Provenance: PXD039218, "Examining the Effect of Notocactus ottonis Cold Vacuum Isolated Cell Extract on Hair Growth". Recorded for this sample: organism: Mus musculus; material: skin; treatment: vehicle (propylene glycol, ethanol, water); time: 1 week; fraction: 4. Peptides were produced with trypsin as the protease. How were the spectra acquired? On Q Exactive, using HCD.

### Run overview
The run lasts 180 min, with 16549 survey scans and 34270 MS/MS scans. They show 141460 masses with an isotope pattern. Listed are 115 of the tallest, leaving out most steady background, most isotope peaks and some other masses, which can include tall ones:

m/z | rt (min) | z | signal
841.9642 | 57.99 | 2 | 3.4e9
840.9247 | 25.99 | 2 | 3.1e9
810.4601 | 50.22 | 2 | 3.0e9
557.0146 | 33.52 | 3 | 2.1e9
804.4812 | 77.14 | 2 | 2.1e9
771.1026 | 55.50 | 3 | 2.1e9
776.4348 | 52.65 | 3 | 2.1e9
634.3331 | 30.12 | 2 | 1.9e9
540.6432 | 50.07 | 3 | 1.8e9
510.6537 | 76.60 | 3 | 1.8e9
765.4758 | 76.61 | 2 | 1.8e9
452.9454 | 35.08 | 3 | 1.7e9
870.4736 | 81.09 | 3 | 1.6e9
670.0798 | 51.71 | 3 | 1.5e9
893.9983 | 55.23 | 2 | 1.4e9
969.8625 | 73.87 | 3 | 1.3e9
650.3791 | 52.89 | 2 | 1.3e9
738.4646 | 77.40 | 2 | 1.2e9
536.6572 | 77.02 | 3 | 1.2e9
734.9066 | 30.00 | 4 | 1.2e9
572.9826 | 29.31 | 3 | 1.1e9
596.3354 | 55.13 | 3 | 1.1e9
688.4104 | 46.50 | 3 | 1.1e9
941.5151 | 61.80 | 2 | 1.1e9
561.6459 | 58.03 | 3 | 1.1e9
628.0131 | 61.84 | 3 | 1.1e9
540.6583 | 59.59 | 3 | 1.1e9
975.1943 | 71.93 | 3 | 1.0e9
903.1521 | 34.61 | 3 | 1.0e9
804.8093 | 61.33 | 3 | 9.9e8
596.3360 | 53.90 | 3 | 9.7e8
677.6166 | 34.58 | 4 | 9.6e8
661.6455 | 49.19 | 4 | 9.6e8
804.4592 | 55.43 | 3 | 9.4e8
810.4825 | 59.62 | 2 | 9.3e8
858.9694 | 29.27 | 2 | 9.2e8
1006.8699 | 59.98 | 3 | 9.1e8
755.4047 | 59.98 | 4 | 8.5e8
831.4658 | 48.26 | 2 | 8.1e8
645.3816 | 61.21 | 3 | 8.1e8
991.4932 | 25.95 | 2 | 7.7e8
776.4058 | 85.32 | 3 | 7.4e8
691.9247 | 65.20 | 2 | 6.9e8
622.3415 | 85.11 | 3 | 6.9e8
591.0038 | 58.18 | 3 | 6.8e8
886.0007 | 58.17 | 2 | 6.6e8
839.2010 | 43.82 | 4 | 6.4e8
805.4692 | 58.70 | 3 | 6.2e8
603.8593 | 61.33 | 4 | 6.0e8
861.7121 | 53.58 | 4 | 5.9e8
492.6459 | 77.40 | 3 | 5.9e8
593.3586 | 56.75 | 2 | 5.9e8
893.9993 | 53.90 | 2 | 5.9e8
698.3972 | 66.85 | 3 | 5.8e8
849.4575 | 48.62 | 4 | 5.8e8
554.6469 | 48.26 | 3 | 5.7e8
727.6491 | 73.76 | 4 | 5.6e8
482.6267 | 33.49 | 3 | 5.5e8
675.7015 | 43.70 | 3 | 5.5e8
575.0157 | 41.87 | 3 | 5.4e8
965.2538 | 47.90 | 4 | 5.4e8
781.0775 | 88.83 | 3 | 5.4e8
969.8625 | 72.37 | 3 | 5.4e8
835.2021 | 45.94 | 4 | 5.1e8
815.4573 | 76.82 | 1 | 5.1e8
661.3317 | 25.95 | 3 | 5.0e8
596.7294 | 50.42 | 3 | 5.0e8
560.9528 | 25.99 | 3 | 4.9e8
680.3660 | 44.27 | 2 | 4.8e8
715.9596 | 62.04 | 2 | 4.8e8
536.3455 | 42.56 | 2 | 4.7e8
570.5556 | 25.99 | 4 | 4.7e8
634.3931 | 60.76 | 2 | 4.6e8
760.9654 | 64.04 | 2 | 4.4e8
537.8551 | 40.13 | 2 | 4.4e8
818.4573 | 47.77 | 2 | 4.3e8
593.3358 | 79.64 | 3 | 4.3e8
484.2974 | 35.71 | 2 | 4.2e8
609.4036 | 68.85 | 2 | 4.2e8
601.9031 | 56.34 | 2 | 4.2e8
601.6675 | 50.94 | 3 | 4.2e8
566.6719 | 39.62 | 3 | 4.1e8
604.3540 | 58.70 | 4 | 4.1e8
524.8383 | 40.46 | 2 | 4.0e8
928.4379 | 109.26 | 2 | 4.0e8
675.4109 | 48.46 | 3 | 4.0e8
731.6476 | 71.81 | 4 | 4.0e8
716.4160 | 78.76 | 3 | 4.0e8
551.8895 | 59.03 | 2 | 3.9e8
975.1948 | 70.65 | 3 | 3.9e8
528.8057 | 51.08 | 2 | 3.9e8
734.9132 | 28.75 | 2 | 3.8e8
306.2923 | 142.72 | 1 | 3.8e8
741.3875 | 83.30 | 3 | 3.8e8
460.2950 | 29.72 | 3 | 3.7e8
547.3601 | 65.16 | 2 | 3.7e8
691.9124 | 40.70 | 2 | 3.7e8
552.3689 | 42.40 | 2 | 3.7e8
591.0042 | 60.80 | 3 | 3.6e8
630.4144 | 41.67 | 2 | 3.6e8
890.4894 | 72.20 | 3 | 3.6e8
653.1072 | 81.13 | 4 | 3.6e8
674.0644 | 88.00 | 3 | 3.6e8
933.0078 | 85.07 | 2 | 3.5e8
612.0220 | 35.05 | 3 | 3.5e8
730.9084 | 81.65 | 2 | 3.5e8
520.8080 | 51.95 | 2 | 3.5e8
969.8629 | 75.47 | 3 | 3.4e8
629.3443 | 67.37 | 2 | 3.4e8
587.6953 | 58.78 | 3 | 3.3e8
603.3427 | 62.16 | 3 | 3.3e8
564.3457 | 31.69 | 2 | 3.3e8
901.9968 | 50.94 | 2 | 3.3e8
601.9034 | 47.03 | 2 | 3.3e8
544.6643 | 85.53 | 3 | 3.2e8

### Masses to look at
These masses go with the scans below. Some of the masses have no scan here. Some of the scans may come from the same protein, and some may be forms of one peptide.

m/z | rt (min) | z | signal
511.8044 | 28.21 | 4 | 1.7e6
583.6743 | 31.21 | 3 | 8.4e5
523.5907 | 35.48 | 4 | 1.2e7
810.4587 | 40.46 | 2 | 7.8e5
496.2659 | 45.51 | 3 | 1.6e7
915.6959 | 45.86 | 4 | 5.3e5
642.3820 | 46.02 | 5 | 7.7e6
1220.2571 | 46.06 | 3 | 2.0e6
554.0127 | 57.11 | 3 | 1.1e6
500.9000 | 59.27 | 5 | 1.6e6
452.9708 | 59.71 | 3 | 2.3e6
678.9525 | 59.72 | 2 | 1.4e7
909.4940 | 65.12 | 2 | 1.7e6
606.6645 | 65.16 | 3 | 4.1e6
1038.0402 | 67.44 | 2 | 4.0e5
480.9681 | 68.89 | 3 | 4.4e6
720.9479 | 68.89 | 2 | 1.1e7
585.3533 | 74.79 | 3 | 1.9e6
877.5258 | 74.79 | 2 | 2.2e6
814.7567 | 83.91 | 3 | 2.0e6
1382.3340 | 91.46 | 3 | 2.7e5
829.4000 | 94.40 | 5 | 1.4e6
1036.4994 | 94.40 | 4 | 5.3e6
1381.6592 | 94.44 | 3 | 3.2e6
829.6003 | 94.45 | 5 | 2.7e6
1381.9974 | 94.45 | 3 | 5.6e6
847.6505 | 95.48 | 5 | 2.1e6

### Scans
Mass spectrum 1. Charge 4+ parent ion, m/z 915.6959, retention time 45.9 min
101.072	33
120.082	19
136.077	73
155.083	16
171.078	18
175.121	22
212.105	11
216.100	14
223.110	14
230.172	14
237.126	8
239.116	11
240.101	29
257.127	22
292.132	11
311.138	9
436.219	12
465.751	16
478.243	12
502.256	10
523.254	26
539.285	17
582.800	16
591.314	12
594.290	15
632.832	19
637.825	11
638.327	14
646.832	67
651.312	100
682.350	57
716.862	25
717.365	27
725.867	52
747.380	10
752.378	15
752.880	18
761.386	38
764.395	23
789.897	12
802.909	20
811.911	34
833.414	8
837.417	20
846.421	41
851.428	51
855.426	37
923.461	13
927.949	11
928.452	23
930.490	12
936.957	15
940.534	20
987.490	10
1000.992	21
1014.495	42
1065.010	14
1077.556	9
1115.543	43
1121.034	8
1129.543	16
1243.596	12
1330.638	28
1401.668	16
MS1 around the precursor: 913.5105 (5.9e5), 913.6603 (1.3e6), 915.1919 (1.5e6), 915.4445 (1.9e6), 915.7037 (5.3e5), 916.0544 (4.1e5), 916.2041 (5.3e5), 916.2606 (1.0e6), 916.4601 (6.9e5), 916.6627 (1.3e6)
Sequences that fit:
  (tmt)-RQESEAFSQASATSYQQQASQTYSLGASSSSR with an M+2 precursor (90%)
  (tmt)-RQESEAFSQASATSYQQQ(deam)ASQTYSLGASSSSR with an M+1 precursor (5%)
The 1 Da shift has two readings: isotope or deamidation.
From: Myomesin-1 (Myom1, Q62234, Mus musculus)
Peak annotations for the leading candidate:
175.121,y1
436.219,y4
523.254,y5
594.290,y6
651.312,y7
764.395,y8
851.428,y9
1014.495,y10
1115.543,y11
1243.596,y12
1330.638,y13
1401.668,y14
930.490,b6
465.751,b6++
1077.556,b7
539.285,b7++
582.800,b8++
646.832,b9++
682.350,b10++
725.867,b11++
761.386,b12++
811.911,b13++
855.426,b14++
936.957,b15++
1000.992,b16++
1065.010,b17++
833.414,y9-H2O
637.825,b9-H2O++
716.862,b11-H2O++
752.378,b12-H2O++
752.880,b12-NH3++
802.909,b13-H2O++
846.421,b14-H2O++
927.949,b15-H2O++
928.452,b15-NH3++
216.100,internal-SQ
257.127,internal-QQ
292.132,internal-YQ
101.072,immonium Q
120.082,immonium F
136.077,immonium Y
230.172,cleaved tag
638.327,b9-H2O++ isotope
717.365,b11-H2O++ isotope

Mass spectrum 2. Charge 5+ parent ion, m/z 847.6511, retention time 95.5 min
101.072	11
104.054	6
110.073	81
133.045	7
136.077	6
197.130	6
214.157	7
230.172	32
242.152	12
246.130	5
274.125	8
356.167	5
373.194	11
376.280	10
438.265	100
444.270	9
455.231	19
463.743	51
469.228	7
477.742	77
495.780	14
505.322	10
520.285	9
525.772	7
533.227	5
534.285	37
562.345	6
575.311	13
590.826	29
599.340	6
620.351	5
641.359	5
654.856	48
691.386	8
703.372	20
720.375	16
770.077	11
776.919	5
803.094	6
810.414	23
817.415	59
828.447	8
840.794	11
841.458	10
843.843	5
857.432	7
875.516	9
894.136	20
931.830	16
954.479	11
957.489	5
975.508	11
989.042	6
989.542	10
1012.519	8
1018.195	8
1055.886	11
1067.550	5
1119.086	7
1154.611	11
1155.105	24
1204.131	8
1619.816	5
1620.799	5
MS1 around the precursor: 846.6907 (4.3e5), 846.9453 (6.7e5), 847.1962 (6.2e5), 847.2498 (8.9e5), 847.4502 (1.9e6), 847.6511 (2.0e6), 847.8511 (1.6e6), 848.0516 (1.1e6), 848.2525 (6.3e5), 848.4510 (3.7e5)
Sequences that fit:
  (tmt)-DVMQNHLLQMLC(cam)LVAMEK(tmt)PATTGSDDVRDEK(tmt) with an M+2 precursor (99%)
From: Glucose-6-phosphate 1-dehydrogenase X (G6pdx, Q00612, Mus musculus)
Peak annotations:
376.280,y1
505.322,y2
620.351,y3
875.516,y5
438.265,y5++
495.780,y6++
1619.816,y13
810.414,y13++
989.042,y14++
1119.086,y16++
1154.611,y17++
770.077,y17+++
1204.131,y18++
803.094,y18+++
840.794,y19+++
894.136,y20+++
931.830,y21+++
975.508,y22+++
1018.195,y23+++
1055.886,y24+++
444.270,b2
575.311,b3
703.372,b4
817.415,b5
954.479,b6
477.742,b6++
1067.550,b7
534.285,b7++
590.826,b8++
654.856,b9++
720.375,b10++
776.919,b11++
469.228,b6-NH3++
525.772,b7-NH3++
843.843,precursor-NH3^5
214.157,internal-LQ-CO
242.152,internal-LQ
246.130,internal-LC(cam)-CO
274.125,internal-LC(cam)
373.194,internal-LQM
533.227,internal-QMLC(cam)
101.072,immonium Q
104.054,immonium M
110.073,immonium H
133.045,immonium C(cam)
230.172,cleaved tag
989.542,y14++ isotope
1155.105,y17++ isotope

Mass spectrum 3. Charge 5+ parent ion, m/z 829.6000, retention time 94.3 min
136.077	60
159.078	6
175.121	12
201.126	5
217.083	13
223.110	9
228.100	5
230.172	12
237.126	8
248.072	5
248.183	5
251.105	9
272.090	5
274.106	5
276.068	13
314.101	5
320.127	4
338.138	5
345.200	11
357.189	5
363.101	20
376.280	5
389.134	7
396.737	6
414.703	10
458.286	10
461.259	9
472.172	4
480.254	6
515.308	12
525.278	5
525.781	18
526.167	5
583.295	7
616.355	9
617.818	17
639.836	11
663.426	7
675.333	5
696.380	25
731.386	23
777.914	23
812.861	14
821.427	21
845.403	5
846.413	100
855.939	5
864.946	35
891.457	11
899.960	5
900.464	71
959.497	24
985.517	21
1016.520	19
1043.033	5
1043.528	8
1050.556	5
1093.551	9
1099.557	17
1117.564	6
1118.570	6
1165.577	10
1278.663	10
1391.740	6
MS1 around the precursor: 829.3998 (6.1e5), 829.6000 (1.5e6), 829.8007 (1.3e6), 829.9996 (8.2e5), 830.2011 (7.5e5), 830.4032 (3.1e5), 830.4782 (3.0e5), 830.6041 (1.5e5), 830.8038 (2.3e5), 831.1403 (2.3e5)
Sequences that fit:
  (tmt)-DLGTDDLGTYSC(cam)DVTDTDGIASSYLIDEEEMK(tmt)R with an M+1 precursor (99%)
From: Myomesin-1 (Myom1, Q62234, Mus musculus)
Peak annotations:
175.121,y1
663.426,y3
396.737,y4++
461.259,y5++
1050.556,y6
525.781,y6++
1165.577,y7
583.295,y7++
1278.663,y8
639.836,y8++
696.380,y9++
777.914,y10++
821.427,y11++
864.946,y12++
900.464,y13++
985.517,y15++
1043.033,y16++
1093.551,y17++
345.200,b1
458.286,b2
515.308,b3
616.355,b4
731.386,b5
846.413,b6
959.497,b7
1016.520,b8
1117.564,b9
855.939,y12-H2O++
891.457,y13-H2O++
1099.557,b9-H2O
159.078,internal-GT
201.126,internal-VT
217.083,internal-TD
223.110,internal-YS-CO
248.072,internal-SC(cam)
251.105,internal-YS
274.106,internal-GTD
276.068,internal-C(cam)D
320.127,internal-SSY-H2O
338.138,internal-SSY
363.101,internal-SC(cam)D
389.134,internal-GTDD
526.167,internal-YSC(cam)D
136.077,immonium Y
230.172,cleaved tag
1043.528,y16++ isotope
1118.570,b9 isotope

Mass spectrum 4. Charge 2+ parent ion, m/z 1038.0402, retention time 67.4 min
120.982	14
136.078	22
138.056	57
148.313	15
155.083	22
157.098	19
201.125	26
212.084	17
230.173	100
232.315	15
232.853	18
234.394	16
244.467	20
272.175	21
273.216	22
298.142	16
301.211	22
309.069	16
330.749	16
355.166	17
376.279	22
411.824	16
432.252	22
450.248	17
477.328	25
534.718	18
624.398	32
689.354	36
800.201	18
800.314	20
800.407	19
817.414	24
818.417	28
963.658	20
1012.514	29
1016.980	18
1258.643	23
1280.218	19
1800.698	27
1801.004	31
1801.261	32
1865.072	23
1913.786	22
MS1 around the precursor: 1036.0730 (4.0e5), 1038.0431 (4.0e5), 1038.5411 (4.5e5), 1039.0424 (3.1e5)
Sequences that fit:
  (tmt)-AMQEQLENYDFTK(tmt) (99%)
From: EH domain-containing protein 4 (Ehd4, Q9EQP2, Mus musculus)
Peak annotations:
376.279,y1
477.328,y2
624.398,y3
301.211,b1
432.252,b2
689.354,b4
817.414,b5
273.216,a1
136.078,immonium Y
230.173,cleaved tag

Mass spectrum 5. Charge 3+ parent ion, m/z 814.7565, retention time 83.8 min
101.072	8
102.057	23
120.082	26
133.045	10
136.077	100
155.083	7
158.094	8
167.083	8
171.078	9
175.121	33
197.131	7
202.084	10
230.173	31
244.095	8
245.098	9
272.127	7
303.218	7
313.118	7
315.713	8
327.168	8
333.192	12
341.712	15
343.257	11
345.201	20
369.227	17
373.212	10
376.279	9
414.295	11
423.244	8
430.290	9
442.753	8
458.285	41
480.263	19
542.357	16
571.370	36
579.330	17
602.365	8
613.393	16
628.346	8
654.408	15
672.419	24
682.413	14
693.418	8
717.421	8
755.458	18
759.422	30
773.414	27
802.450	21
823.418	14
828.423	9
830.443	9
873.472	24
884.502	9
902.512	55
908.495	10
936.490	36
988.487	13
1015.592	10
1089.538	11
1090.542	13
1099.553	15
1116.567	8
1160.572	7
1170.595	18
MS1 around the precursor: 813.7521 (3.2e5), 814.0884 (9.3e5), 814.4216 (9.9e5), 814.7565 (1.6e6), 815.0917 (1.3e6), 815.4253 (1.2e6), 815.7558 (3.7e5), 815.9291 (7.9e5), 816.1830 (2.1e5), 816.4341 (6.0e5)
Sequences that fit:
  (tmt)-DIITTELNSATDNPM(ox)VFASR with an M+2 precursor (65%)
  (tmt)-DIITTELNSATDNP(ox)MVFASR with an M+2 precursor (30%)
The doubt is over which residue is modified.
From: Histidine ammonia-lyase (Hal, P35492, Mus musculus)
Peak annotations for the leading candidate:
175.121,y1
333.192,y3
480.263,y4
579.330,y5
823.418,y7
345.201,b1
458.285,b2
571.370,b3
672.419,b4
902.512,b6
1015.592,b7
158.094,y1-NH3
759.422,y7-CH4SO
1089.538,y10-CH4SO
654.408,b4-H2O
755.458,b5-H2O
884.502,b6-H2O
430.290,a2
102.057,immonium E
120.082,immonium F
230.173,cleaved tag
1090.542,y10-CH4SO isotope

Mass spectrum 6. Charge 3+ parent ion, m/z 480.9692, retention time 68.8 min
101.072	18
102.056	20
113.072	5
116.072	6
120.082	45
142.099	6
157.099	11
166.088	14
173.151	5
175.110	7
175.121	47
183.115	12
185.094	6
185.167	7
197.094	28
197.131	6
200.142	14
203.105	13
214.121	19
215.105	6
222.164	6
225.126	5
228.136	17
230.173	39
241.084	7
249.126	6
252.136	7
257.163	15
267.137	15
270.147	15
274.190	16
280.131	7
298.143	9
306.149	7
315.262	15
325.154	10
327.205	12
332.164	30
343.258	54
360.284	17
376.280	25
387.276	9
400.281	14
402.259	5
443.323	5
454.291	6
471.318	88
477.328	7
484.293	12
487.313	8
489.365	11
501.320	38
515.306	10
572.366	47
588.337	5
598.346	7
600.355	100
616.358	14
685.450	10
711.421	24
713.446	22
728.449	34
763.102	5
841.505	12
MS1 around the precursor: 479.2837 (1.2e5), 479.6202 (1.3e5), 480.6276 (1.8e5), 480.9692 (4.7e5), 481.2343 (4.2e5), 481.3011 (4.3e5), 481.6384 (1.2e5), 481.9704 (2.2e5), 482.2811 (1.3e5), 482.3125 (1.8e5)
Sequences that fit:
  (tmt)-LQELQVNLVR (99%)
From: Histidine ammonia-lyase (Hal, P35492, Mus musculus)
Peak annotations:
175.121,y1
274.190,y2
387.276,y3
501.320,y4
728.449,y6
343.258,b1
471.318,b2
713.446,b4
841.505,b5
257.163,y2-NH3
484.293,y4-NH3
711.421,y6-NH3
454.291,b2-NH3
315.262,a1
443.323,a2
572.366,a3
685.450,a4
200.142,internal-QV-CO
214.121,internal-VN
228.136,internal-QV
327.205,internal-VNL
101.072,immonium Q
102.056,immonium E
230.173,cleaved tag

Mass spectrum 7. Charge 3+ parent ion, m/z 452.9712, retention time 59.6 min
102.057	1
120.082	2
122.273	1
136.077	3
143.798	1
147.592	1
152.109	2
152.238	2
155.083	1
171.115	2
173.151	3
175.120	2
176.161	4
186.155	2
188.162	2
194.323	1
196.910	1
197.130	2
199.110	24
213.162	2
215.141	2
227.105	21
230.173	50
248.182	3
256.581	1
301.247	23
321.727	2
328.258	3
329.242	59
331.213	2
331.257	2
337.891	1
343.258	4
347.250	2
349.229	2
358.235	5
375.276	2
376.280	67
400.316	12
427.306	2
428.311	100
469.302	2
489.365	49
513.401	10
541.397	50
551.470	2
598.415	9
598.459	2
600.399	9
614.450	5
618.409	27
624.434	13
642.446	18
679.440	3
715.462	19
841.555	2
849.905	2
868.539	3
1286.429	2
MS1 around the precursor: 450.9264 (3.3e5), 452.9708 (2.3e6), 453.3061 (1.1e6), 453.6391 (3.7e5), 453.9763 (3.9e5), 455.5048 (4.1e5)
Sequences that fit:
  (tmt)-VVITPEIK(tmt) (99%)
From: Myomesin-1 (Myom1, Q62234, Mus musculus)
Peak annotations:
376.280,y1
489.365,y2
618.409,y3
715.462,y4
358.235,y4++
329.242,b1
428.311,b2
541.397,b3
642.446,b4
868.539,b6
600.399,y3-H2O
349.229,y4-H2O++
624.434,b4-H2O
301.247,a1
400.316,a2
513.401,a3
614.450,a4
171.115,internal-TP-CO
197.130,internal-IT-H2O
199.110,internal-TP
213.162,internal-VI
215.141,internal-IT
227.105,internal-PE
102.057,immonium E
230.173,cleaved tag

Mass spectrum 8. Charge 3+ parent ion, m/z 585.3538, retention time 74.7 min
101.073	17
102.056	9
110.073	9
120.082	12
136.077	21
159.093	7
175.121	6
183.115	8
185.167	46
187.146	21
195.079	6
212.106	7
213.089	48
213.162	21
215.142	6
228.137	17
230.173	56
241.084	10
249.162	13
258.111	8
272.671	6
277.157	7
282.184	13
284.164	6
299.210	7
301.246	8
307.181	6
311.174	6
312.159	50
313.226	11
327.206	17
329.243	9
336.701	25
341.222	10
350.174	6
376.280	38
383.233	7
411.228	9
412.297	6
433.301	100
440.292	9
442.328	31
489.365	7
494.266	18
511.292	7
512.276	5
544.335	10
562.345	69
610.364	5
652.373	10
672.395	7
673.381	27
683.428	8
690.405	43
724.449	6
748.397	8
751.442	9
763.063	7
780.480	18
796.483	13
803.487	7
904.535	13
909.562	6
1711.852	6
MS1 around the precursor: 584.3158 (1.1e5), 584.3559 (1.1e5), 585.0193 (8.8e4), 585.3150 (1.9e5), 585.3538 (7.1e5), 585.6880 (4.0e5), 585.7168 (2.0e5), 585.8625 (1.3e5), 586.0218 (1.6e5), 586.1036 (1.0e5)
Sequences that fit:
  VLGGLPDVVTIQEGK(tmt) (99%)
From: Myomesin-1 (Myom1, Q62234, Mus musculus)
Peak annotations:
376.280,y1
433.301,y2
562.345,y3
690.405,y4
803.487,y5
904.535,y6
213.162,b2
327.206,b4
440.292,b5
652.373,b7
751.442,b8
544.335,y3-H2O
272.671,y3-H2O++
672.395,y4-H2O
673.381,y4-NH3
336.701,y4-H2O++
185.167,a2
299.210,a4
412.297,a5
187.146,internal-TI-CO
213.089,internal-PD
215.142,internal-TI
228.137,internal-LGG
258.111,internal-QE
312.159,internal-PDV
341.222,internal-LGGL
411.228,internal-PDVV
512.276,internal-PDVVT
101.073,immonium Q
102.056,immonium E
230.173,cleaved tag

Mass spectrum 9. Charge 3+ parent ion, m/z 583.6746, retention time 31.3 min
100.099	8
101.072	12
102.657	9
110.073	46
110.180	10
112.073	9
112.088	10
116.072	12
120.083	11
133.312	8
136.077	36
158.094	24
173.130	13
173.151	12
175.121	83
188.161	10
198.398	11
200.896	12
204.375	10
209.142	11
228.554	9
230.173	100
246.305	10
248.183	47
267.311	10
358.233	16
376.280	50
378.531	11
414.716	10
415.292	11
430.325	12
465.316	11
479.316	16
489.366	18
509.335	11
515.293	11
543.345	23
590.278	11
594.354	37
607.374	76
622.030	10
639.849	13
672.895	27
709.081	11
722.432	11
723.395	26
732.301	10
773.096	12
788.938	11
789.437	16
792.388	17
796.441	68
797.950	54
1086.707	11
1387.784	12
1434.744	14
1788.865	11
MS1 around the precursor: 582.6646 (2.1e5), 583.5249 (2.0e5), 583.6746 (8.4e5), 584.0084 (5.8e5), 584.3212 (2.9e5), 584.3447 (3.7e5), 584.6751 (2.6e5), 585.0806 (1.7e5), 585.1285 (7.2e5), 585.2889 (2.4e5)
Sequences that fit:
  (tmt)-QLK(tmt)EQQMVMR (99%)
From: Protein transport protein Sec61 subunit alpha isoform 2 (Sec61a2, Q9JLR1, Mus musculus) (or a close relative)
Peak annotations:
175.121,y1
792.388,y6
639.849,y8++
358.233,b1
479.316,b4++
543.345,b5++
607.374,b6++
672.895,b7++
722.432,b8++
158.094,y1-NH3
101.072,immonium Q
112.088,immonium R-NH3
230.173,cleaved tag

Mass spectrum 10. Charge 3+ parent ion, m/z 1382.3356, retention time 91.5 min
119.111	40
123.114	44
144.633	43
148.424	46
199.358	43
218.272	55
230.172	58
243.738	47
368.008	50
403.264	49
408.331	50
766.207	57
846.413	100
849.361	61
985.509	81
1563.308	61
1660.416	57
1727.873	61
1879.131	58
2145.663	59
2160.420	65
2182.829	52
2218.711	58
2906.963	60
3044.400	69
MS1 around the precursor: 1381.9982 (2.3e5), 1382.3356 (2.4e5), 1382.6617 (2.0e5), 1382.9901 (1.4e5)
Sequences that fit:
  (tmt)-DLGTDDLGTYSC(cam)DVTDTDGIASSYLIDEEEMK(tmt)R with an M+2 precursor (60%)
  anything else (40%)
From: Myomesin-1 (Myom1, Q62234, Mus musculus), if the peptide is right
Peak annotations:
985.509,y15++
846.413,b6
230.172,cleaved tag

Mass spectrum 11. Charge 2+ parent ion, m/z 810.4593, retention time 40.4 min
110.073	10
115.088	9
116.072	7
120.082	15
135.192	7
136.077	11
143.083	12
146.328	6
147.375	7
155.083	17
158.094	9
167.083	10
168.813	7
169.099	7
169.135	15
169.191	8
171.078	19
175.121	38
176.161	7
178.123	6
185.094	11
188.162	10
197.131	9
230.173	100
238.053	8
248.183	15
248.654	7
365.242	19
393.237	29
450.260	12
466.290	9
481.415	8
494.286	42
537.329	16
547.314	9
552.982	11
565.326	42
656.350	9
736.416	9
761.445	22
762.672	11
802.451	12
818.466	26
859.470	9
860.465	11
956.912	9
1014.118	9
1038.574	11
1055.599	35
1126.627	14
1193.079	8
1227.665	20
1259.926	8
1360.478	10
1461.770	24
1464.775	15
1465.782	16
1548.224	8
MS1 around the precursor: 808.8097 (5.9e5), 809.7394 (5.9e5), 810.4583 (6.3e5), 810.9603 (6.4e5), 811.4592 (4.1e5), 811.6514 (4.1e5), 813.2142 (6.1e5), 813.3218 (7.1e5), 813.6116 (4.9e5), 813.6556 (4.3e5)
Sequences that fit:
  (tmt)-YTAPVGPVTTASAR (90%)
From: Keratin-associated protein (Krtap11-1, E9Q2E9, Mus musculus) (or a close relative)
Peak annotations:
175.121,y1
802.451,y8
859.470,y9
1055.599,y11
1126.627,y12
1227.665,y13
393.237,b1
494.286,b2
565.326,b3
761.445,b5
818.466,b6
158.094,y1-NH3
1038.574,y11-NH3
547.314,b3-H2O
365.242,a1
466.290,a2
537.329,a3
155.083,internal-GP
169.099,internal-AP
169.135,internal-PV-CO
197.131,internal-PV
136.077,immonium Y
230.173,cleaved tag

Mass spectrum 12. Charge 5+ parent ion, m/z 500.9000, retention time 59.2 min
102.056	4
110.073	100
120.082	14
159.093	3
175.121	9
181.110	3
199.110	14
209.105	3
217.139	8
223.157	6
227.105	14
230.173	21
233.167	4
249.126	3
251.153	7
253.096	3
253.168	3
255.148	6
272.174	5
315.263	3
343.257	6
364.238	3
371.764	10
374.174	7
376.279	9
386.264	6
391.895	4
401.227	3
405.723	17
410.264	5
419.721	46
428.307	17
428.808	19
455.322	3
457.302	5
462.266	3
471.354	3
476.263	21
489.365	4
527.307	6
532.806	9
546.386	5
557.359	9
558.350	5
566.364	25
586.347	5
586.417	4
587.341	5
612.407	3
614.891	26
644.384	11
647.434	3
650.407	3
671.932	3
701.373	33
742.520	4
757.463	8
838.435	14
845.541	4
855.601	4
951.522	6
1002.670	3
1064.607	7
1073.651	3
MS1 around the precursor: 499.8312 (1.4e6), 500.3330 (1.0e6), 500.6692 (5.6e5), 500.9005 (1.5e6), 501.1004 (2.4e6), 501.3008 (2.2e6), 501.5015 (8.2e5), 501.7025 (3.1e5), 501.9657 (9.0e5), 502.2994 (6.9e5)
Sequences that fit:
  (tmt)-LNEDHLLHAPEFIIK(tmt)PR (99%)
From: Myomesin-1 (Myom1, Q62234, Mus musculus)
Peak annotations:
175.121,y1
272.174,y2
742.520,y4
371.764,y4++
855.601,y5
428.307,y5++
1002.670,y6
566.364,y7++
614.891,y8++
410.264,y8+++
650.407,y9++
343.257,b1
457.302,b2
586.347,b3
701.373,b4
838.435,b5
419.721,b5++
951.522,b6
476.263,b6++
1064.607,b7
532.806,b7++
401.227,b8+++
255.148,y2-NH3
612.407,y3-NH3
557.359,y7-H2O++
315.263,a1
558.350,a3
181.110,internal-HA-CO
199.110,internal-PE-CO
209.105,internal-HA
223.157,internal-HL-CO
227.105,internal-PE
251.153,internal-HL
253.096,internal-DH
364.238,internal-HLL
374.174,internal-PEF
455.322,internal-K(tmt)P
471.354,internal-IK(tmt)
102.056,immonium E
110.073,immonium H
120.082,immonium F
230.173,cleaved tag
428.808,y5++ isotope

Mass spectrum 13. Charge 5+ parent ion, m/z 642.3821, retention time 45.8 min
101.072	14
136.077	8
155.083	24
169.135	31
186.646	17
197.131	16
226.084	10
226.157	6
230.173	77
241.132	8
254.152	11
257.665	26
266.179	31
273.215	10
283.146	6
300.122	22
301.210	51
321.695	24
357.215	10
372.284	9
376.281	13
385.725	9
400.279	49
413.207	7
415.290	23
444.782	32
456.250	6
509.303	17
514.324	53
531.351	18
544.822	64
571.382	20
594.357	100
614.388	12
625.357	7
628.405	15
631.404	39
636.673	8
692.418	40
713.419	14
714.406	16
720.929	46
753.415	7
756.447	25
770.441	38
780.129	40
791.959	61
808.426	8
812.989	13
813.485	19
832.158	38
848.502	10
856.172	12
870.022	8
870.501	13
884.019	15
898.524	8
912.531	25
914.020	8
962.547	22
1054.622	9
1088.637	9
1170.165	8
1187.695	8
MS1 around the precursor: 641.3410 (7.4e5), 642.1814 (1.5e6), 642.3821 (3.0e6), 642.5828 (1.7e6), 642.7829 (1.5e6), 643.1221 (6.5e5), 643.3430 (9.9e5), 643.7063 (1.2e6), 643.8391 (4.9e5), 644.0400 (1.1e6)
Sequences that fit:
  (tmt)-AVNQAGVGK(tmt)PSDLAGPVVAETRPGTK(tmt) with an M+1 precursor (99%)
From: Myomesin-1 (Myom1, Q62234, Mus musculus)
Peak annotations:
376.281,y1
631.404,y4
444.782,y6++
509.303,y7++
1088.637,y8
544.822,y8++
1187.695,y9
594.357,y9++
692.418,y11++
720.929,y12++
756.447,y13++
812.989,y14++
870.501,y15++
914.020,y16++
962.547,y17++
780.129,y19+++
832.158,y21+++
898.524,y23+++
301.210,b1
400.279,b2
514.324,b3
713.419,b5
770.441,b6
791.959,b12++
848.502,b13++
884.019,b14++
912.531,b15++
625.357,b4-NH3
753.415,b6-NH3
273.215,a1
372.284,a2
155.083,internal-GP
169.135,internal-PV-CO
197.131,internal-PV
254.152,internal-GPV
300.122,internal-PSD
413.207,internal-PSDL
415.290,internal-GK(tmt)
571.382,internal-GVGK(tmt)
101.072,immonium Q
230.173,cleaved tag
813.485,y14++ isotope

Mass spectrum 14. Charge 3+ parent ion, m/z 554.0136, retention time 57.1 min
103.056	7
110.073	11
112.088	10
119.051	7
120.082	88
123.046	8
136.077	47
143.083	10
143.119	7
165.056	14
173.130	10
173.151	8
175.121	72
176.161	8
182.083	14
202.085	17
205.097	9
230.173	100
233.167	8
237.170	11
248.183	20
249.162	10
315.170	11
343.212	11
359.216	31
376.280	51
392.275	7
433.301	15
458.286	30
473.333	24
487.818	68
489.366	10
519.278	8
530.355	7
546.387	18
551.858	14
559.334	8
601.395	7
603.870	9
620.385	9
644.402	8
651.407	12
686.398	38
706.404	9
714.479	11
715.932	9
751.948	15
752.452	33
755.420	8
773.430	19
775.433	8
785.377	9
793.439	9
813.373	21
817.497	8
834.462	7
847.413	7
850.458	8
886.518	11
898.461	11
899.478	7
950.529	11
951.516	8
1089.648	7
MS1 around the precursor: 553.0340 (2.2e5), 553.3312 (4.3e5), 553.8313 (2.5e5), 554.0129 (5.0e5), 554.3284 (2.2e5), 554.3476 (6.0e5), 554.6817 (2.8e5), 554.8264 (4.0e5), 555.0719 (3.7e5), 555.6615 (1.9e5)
Sequences that fit:
  (tmt)-EVIDSIIK(tmt)ER (99%)
From: Histidine ammonia-lyase (Hal, P35492, Mus musculus)
Peak annotations:
175.121,y1
487.818,y6++
1089.648,y7
651.407,y9++
359.216,b1
458.286,b2
686.398,b4
773.430,b5
886.518,b6
644.402,y3-NH3
755.420,b5-H2O
112.088,immonium R-NH3
230.173,cleaved tag

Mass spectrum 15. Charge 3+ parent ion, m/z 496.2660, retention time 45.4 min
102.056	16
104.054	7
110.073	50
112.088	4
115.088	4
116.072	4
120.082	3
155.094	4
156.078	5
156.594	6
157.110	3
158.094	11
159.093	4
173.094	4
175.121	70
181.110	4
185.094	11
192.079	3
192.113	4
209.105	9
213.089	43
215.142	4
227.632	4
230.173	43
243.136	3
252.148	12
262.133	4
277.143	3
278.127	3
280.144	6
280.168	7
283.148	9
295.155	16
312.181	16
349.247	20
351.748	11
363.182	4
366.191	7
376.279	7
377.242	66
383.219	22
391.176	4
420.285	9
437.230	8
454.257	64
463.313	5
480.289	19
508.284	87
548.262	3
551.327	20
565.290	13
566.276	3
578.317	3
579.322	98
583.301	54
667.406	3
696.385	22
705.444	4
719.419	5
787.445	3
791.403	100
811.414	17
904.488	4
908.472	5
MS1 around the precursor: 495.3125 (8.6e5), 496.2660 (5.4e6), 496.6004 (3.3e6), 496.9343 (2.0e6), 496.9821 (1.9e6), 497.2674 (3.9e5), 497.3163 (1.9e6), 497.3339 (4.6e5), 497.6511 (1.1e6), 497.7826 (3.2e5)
Sequences that fit:
  (tmt)-FMAPDIEAAHR (99%)
From: Histidine ammonia-lyase (Hal, P35492, Mus musculus)
Peak annotations:
175.121,y1
312.181,y2
156.594,y2++
383.219,y3
192.113,y3++
454.257,y4
227.632,y4++
583.301,y5
696.385,y6
811.414,y7
908.472,y8
377.242,b1
508.284,b2
579.322,b3
791.403,b5
904.488,b6
157.110,y1-H2O
158.094,y1-NH3
295.155,y2-NH3
366.191,y3-NH3
437.230,y4-NH3
565.290,y5-H2O
566.276,y5-NH3
283.148,y5-H2O++
349.247,a1
480.289,a2
551.327,a3
181.110,internal-AH-CO
185.094,internal-PD-CO
209.105,internal-AH
213.089,internal-PD
215.142,internal-IE-CO
243.136,internal-IE
280.144,internal-AAH
102.056,immonium E
104.054,immonium M
110.073,immonium H
112.088,immonium R-NH3
120.082,immonium F
230.173,cleaved tag

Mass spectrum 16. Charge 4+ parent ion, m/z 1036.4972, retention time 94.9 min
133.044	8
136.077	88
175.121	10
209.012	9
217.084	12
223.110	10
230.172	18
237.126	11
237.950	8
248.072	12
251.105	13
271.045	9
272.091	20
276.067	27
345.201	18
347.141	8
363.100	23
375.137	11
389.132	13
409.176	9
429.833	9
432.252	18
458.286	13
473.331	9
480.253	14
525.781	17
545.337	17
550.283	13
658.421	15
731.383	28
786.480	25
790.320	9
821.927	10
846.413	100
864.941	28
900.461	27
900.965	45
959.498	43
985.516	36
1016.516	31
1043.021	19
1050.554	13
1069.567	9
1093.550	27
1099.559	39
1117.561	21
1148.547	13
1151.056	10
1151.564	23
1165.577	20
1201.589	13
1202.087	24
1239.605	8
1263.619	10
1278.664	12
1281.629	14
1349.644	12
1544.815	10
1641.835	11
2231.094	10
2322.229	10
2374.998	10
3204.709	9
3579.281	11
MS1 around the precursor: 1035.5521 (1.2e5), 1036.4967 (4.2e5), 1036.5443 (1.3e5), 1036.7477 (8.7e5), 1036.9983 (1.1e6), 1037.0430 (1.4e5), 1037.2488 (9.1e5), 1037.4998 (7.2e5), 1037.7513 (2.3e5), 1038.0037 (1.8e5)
Sequences that fit:
  (tmt)-DLGTDDLGTYSC(cam)DVTDTDGIASSYLIDEEEMK(tmt)R (99%)
From: Myomesin-1 (Myom1, Q62234, Mus musculus)
Peak annotations:
175.121,y1
1050.554,y6
525.781,y6++
1165.577,y7
1278.664,y8
1641.835,y11
864.941,y12++
900.461,y13++
985.516,y15++
1043.021,y16++
1093.550,y17++
1151.056,y18++
1201.589,y19++
345.201,b1
458.286,b2
731.383,b5
846.413,b6
959.498,b7
1016.516,b8
1117.561,b9
1148.547,y7-NH3
1099.559,b9-H2O
1349.644,b11-H2O
217.084,internal-TD
223.110,internal-YS-CO
248.072,internal-SC(cam)
251.105,internal-YS
276.067,internal-C(cam)D
363.100,internal-SC(cam)D
375.137,internal-C(cam)DV
389.132,internal-GTDD
409.176,internal-GTYS
133.044,immonium C(cam)
136.077,immonium Y
230.172,cleaved tag
900.965,y13++ isotope
1151.564,y18++ isotope
1202.087,y19++ isotope

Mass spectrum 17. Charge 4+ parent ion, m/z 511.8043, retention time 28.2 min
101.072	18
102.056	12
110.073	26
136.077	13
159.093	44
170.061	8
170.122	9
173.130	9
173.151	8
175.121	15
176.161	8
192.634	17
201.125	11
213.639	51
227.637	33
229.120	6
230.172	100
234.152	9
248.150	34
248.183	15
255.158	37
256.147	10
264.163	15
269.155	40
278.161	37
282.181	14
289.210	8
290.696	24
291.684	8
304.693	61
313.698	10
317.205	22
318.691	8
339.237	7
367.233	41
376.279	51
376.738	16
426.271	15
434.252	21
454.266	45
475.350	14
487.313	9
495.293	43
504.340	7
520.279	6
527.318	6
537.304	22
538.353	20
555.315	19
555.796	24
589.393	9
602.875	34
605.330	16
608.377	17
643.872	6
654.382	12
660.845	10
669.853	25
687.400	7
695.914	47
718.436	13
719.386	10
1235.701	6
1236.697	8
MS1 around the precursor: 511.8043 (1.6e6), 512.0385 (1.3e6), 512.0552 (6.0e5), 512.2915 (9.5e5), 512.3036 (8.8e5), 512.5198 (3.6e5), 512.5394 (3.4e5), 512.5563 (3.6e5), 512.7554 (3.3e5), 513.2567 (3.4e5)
Sequences that fit:
  (tmt)-SHTVWEK(tmt)ENVK(tmt) (99%)
From: Myomesin-1 (Myom1, Q62234, Mus musculus)
Peak annotations:
376.279,y1
475.350,y2
589.393,y3
718.436,y4
538.353,y5++
602.875,y6++
695.914,y7++
317.205,b1
454.266,b2
227.637,b2++
555.315,b3
278.161,b3++
654.382,b4
687.400,y7-NH3++
537.304,b3-H2O
269.155,b3-H2O++
318.691,b4-H2O++
289.210,a1
426.271,a2
527.318,a3
173.130,internal-TV-CO
201.125,internal-TV
487.313,internal-EK(tmt)
102.056,immonium E
110.073,immonium H
159.093,immonium W
230.172,cleaved tag

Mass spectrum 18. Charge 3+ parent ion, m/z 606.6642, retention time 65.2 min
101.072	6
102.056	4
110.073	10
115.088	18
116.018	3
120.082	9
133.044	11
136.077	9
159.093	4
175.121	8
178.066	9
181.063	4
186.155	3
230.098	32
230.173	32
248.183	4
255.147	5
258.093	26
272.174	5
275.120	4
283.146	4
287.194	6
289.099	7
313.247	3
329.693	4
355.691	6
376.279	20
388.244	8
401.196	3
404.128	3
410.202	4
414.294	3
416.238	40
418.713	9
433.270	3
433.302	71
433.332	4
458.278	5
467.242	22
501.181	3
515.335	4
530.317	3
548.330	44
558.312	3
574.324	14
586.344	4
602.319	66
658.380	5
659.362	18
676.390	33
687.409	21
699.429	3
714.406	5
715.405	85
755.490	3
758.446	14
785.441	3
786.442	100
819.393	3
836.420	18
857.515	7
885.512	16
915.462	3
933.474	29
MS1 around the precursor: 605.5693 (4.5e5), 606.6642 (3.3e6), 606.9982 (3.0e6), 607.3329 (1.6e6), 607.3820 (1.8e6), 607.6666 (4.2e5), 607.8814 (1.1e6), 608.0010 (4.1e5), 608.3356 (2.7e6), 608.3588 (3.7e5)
Sequences that fit:
  (tmt)-GEWLAVPC(cam)QDGK(tmt) (99%)
From: Histidine ammonia-lyase (Hal, P35492, Mus musculus)
Peak annotations:
376.279,y1
433.302,y2
548.330,y3
676.390,y4
836.420,y5
418.713,y5++
933.474,y6
467.242,y6++
287.194,b1
416.238,b2
602.319,b3
715.405,b4
786.442,b5
885.512,b6
530.317,y3-H2O
658.380,y4-H2O
659.362,y4-NH3
329.693,y4-H2O++
819.393,y5-NH3
410.202,y5-NH3++
915.462,y6-H2O
388.244,a2
574.324,a3
687.409,a4
758.446,a5
857.515,a6
230.098,internal-PC(cam)-CO
258.093,internal-PC(cam)
289.099,internal-C(cam)Q
404.128,internal-C(cam)QD
501.181,internal-PC(cam)QD
101.072,immonium Q
102.056,immonium E
133.044,immonium C(cam)
159.093,immonium W
230.173,cleaved tag

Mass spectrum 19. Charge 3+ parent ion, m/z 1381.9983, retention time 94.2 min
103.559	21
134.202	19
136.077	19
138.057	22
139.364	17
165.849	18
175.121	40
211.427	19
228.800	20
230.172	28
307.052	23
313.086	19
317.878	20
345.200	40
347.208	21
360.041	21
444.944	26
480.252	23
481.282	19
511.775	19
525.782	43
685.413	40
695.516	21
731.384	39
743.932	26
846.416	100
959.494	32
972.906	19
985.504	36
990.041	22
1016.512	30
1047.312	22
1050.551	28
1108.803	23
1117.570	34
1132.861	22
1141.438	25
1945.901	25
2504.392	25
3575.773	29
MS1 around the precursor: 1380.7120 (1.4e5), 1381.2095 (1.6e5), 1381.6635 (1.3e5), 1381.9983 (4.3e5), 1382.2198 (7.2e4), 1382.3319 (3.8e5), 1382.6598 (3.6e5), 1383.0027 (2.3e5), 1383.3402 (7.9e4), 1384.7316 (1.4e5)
Sequences that fit:
  (tmt)-DLGTDDLGTYSC(cam)DVTDTDGIASSYLIDEEEMK(tmt)R with an M+1 precursor (90%)
From: Myomesin-1 (Myom1, Q62234, Mus musculus)
Peak annotations:
175.121,y1
1050.551,y6
525.782,y6++
985.504,y15++
345.200,b1
731.384,b5
846.416,b6
959.494,b7
1016.512,b8
1117.570,b9
136.077,immonium Y
230.172,cleaved tag

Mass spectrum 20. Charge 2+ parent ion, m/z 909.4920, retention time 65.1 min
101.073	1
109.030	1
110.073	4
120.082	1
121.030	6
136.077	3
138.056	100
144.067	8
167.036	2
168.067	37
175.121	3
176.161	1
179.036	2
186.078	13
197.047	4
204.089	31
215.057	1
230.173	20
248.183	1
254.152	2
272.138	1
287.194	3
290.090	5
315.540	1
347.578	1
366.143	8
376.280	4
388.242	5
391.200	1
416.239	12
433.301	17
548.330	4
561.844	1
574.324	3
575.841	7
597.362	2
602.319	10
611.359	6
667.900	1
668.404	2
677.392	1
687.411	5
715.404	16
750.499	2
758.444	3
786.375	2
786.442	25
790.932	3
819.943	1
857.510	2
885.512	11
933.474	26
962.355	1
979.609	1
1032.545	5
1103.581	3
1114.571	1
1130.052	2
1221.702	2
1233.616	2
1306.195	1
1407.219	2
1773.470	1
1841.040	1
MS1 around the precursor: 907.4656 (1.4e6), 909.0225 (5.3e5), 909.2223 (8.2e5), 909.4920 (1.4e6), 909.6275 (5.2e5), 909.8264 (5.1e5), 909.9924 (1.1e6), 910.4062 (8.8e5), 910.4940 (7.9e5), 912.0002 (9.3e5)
Same neutral mass as scan 18, at another charge and at about the same time. The peaks in common include scan 18's b3, b4, b5, b6, y1, y2, y3 and y6.
Sequences that fit:
  (tmt)-GEWLAVPC(cam)QDGK(tmt) (99%)
From: Histidine ammonia-lyase (Hal, P35492, Mus musculus)
Peak annotations:
376.280,y1
433.301,y2
548.330,y3
933.474,y6
1032.545,y7
1103.581,y8
287.194,b1
416.239,b2
602.319,b3
715.404,b4
786.442,b5
885.512,b6
388.242,a2
574.324,a3
687.411,a4
758.444,a5
101.073,immonium Q
230.173,cleaved tag

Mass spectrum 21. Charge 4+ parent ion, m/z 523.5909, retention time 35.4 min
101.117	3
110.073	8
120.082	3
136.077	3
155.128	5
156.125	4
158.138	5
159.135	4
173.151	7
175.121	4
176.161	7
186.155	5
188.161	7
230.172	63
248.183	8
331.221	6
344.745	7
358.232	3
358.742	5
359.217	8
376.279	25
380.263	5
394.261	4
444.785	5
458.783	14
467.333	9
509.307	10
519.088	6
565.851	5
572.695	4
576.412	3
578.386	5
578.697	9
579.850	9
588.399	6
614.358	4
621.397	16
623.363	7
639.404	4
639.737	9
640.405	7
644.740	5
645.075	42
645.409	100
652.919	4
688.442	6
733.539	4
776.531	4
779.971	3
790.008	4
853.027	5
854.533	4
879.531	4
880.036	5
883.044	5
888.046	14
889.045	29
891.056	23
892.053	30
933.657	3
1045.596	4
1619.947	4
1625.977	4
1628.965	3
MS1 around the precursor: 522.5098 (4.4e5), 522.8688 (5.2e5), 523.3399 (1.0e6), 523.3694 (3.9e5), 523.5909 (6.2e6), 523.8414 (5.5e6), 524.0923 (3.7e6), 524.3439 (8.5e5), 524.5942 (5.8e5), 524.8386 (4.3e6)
Sequences that fit:
  (tmt)-EK(tmt)AEELSLK(tmt)K(tmt) (99%)
From: Myomesin-1 (Myom1, Q62234, Mus musculus)
Peak annotations:
376.279,y1
733.539,y2
933.657,y4
467.333,y4++
588.399,y6++
652.919,y7++
688.442,y8++
578.386,y9+++
359.217,b1
358.742,b2++
394.261,b3++
458.783,b4++
1045.596,b5
579.850,b6++
623.363,b7++
572.695,b9+++
614.358,b7-H2O++
331.221,a1
519.088,precursor-H2O++++
230.172,cleaved tag

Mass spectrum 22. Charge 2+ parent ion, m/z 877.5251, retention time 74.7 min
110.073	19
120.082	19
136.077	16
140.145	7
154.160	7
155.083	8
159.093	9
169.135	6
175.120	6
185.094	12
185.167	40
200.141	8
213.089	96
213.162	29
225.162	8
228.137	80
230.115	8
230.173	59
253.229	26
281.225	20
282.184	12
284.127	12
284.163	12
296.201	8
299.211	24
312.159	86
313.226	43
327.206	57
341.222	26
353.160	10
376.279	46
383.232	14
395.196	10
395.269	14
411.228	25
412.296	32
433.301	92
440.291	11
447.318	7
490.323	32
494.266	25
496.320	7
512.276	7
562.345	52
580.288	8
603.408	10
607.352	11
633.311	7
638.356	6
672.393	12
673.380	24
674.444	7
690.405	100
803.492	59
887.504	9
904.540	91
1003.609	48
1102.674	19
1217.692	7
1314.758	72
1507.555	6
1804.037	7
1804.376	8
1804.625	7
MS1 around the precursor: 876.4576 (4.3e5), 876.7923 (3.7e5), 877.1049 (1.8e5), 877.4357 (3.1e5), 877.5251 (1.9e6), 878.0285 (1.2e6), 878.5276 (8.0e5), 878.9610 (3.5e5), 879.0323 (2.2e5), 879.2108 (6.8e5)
The same neutral mass as scan 8, in a different charge state and at about the same time. Shared peaks include scan 8's b4, b5, y1, y2, y3, y4, y5 and y6.
Sequences that fit:
  VLGGLPDVVTIQEGK(tmt) (99%)
From: Myomesin-1 (Myom1, Q62234, Mus musculus)
Peak annotations:
376.279,y1
433.301,y2
562.345,y3
690.405,y4
803.492,y5
904.540,y6
1003.609,y7
1102.674,y8
1314.758,y10
213.162,b2
327.206,b4
440.291,b5
672.393,y4-H2O
673.380,y4-NH3
887.504,y6-NH3
185.167,a2
299.211,a4
412.296,a5
185.094,internal-PD-CO
213.089,internal-PD
228.137,internal-LGG
312.159,internal-PDV
341.222,internal-LGGL
411.228,internal-PDVV
512.276,internal-PDVVT
230.173,cleaved tag

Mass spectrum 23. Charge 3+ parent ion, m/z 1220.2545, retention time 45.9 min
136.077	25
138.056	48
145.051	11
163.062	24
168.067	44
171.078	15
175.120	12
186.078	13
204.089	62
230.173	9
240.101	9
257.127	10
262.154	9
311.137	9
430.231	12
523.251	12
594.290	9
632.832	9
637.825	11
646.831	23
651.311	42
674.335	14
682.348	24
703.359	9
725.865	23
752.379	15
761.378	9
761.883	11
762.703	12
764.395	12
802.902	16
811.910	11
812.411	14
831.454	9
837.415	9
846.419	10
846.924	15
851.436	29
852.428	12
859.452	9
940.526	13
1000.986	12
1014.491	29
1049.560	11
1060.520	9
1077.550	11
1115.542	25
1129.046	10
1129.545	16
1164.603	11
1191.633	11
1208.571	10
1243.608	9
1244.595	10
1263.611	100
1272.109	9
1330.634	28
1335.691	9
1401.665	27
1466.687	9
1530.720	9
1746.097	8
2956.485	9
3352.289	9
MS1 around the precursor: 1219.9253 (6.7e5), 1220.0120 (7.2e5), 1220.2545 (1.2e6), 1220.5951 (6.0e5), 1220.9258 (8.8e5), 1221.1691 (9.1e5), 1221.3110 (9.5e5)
Sequences that fit:
  (tmt)-RQESEAFSQASATSYQQQ(deam)ASQTYSLGASSSSR (65%)
  (tmt)-RQESEAFSQASATSYQQQASQTYSLGASSSSR with an M+1 precursor (20%)
  anything else (15%)
The 1 Da shift has two readings: isotope or deamidation.
From: Myomesin-1 (Myom1, Q62234, Mus musculus)
Peak annotations for the leading candidate:
175.120,y1
262.154,y2
523.251,y5
594.290,y6
651.311,y7
764.395,y8
851.436,y9
1014.491,y10
1115.542,y11
1243.608,y12
1330.634,y13
1401.665,y14
1530.720,y15
859.452,b5
430.231,b5++
1077.550,b7
1164.603,b8
646.831,b9++
682.348,b10++
725.865,b11++
761.378,b12++
811.910,b13++
1000.986,b16++
1129.545,b18++
1208.571,b20++
637.825,b9-H2O++
752.379,b12-H2O++
802.902,b13-H2O++
846.419,b14-H2O++
1263.611,b21-H2O++
831.454,a5
1049.560,a7
257.127,internal-QQ
136.077,immonium Y
230.173,cleaved tag
761.883,b12++ isotope
812.411,b13++ isotope
846.924,b14-H2O++ isotope

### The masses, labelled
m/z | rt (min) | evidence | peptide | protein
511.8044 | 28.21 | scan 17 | (tmt)-SHTVWEK(tmt)ENVK(tmt) | Myom1
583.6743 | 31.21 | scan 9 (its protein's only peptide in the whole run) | (tmt)-QLK(tmt)EQQMVMR | Sec61a2 (or a close relative) (rests on one peptide)
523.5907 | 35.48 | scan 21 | (tmt)-EK(tmt)AEELSLK(tmt)K(tmt) | Myom1
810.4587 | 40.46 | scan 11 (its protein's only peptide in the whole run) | (tmt)-YTAPVGPVTTASAR | Krtap11-1 (or a close relative) (rests on one peptide)
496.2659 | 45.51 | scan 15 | (tmt)-FMAPDIEAAHR | Hal
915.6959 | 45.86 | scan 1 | (tmt)-RQESEAFSQASATSYQQQASQTYSLGASSSSR with an M+2 precursor | Myom1
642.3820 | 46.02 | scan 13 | (tmt)-AVNQAGVGK(tmt)PSDLAGPVVAETRPGTK(tmt) with an M+1 precursor | Myom1
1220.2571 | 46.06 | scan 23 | (tmt)-RQESEAFSQASATSYQQQ(deam)ASQTYSLGASSSSR (uncertain) | Myom1
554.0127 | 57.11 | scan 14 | (tmt)-EVIDSIIK(tmt)ER | Hal
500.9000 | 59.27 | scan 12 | (tmt)-LNEDHLLHAPEFIIK(tmt)PR | Myom1
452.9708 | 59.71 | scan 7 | (tmt)-VVITPEIK(tmt) | Myom1
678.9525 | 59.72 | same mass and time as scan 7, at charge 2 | (tmt)-VVITPEIK(tmt) | Myom1
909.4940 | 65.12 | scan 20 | (tmt)-GEWLAVPC(cam)QDGK(tmt) | Hal
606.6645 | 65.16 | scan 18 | (tmt)-GEWLAVPC(cam)QDGK(tmt) | Hal
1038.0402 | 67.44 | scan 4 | (tmt)-AMQEQLENYDFTK(tmt) | Ehd4
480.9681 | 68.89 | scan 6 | (tmt)-LQELQVNLVR | Hal
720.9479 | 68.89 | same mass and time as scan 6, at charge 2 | (tmt)-LQELQVNLVR | Hal
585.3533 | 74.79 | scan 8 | VLGGLPDVVTIQEGK(tmt) | Myom1
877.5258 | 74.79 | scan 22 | VLGGLPDVVTIQEGK(tmt) | Myom1
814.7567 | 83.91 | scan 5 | (tmt)-DIITTELNSATDNPM(ox)VFASR with an M+2 precursor (site uncertain) | Hal
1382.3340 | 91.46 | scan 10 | (tmt)-DLGTDDLGTYSC(cam)DVTDTDGIASSYLIDEEEMK(tmt)R with an M+2 precursor (uncertain) | Myom1, if the peptide is right
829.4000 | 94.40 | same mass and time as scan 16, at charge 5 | (tmt)-DLGTDDLGTYSC(cam)DVTDTDGIASSYLIDEEEMK(tmt)R | Myom1
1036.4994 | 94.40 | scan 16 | (tmt)-DLGTDDLGTYSC(cam)DVTDTDGIASSYLIDEEEMK(tmt)R | Myom1
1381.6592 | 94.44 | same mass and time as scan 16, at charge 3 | (tmt)-DLGTDDLGTYSC(cam)DVTDTDGIASSYLIDEEEMK(tmt)R | Myom1
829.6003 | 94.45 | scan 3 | (tmt)-DLGTDDLGTYSC(cam)DVTDTDGIASSYLIDEEEMK(tmt)R with an M+1 precursor | Myom1
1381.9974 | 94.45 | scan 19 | (tmt)-DLGTDDLGTYSC(cam)DVTDTDGIASSYLIDEEEMK(tmt)R with an M+1 precursor | Myom1
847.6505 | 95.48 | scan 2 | (tmt)-DVMQNHLLQMLC(cam)LVAMEK(tmt)PATTGSDDVRDEK(tmt) with an M+2 precursor | G6pdx

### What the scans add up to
- Scans 1, 3, 7, 8, 12, 13, 16, 17, 19, 21, 22 and 23: 8 peptides of Myomesin-1 (Myom1, Q62234, Mus musculus). These scans cover residues 55-86, 228-237, 249-276, 408-415, 1099-1124, 1181-1213 and 1556-1570 of its 1667 residues. Scan 10 may belong here too.
- Scans 5, 6, 14, 15, 18 and 20: 5 peptides of Histidine ammonia-lyase (Hal, P35492, Mus musculus). These scans cover residues 10-21, 151-160, 183-192, 416-435 and 595-605 of its 657 residues.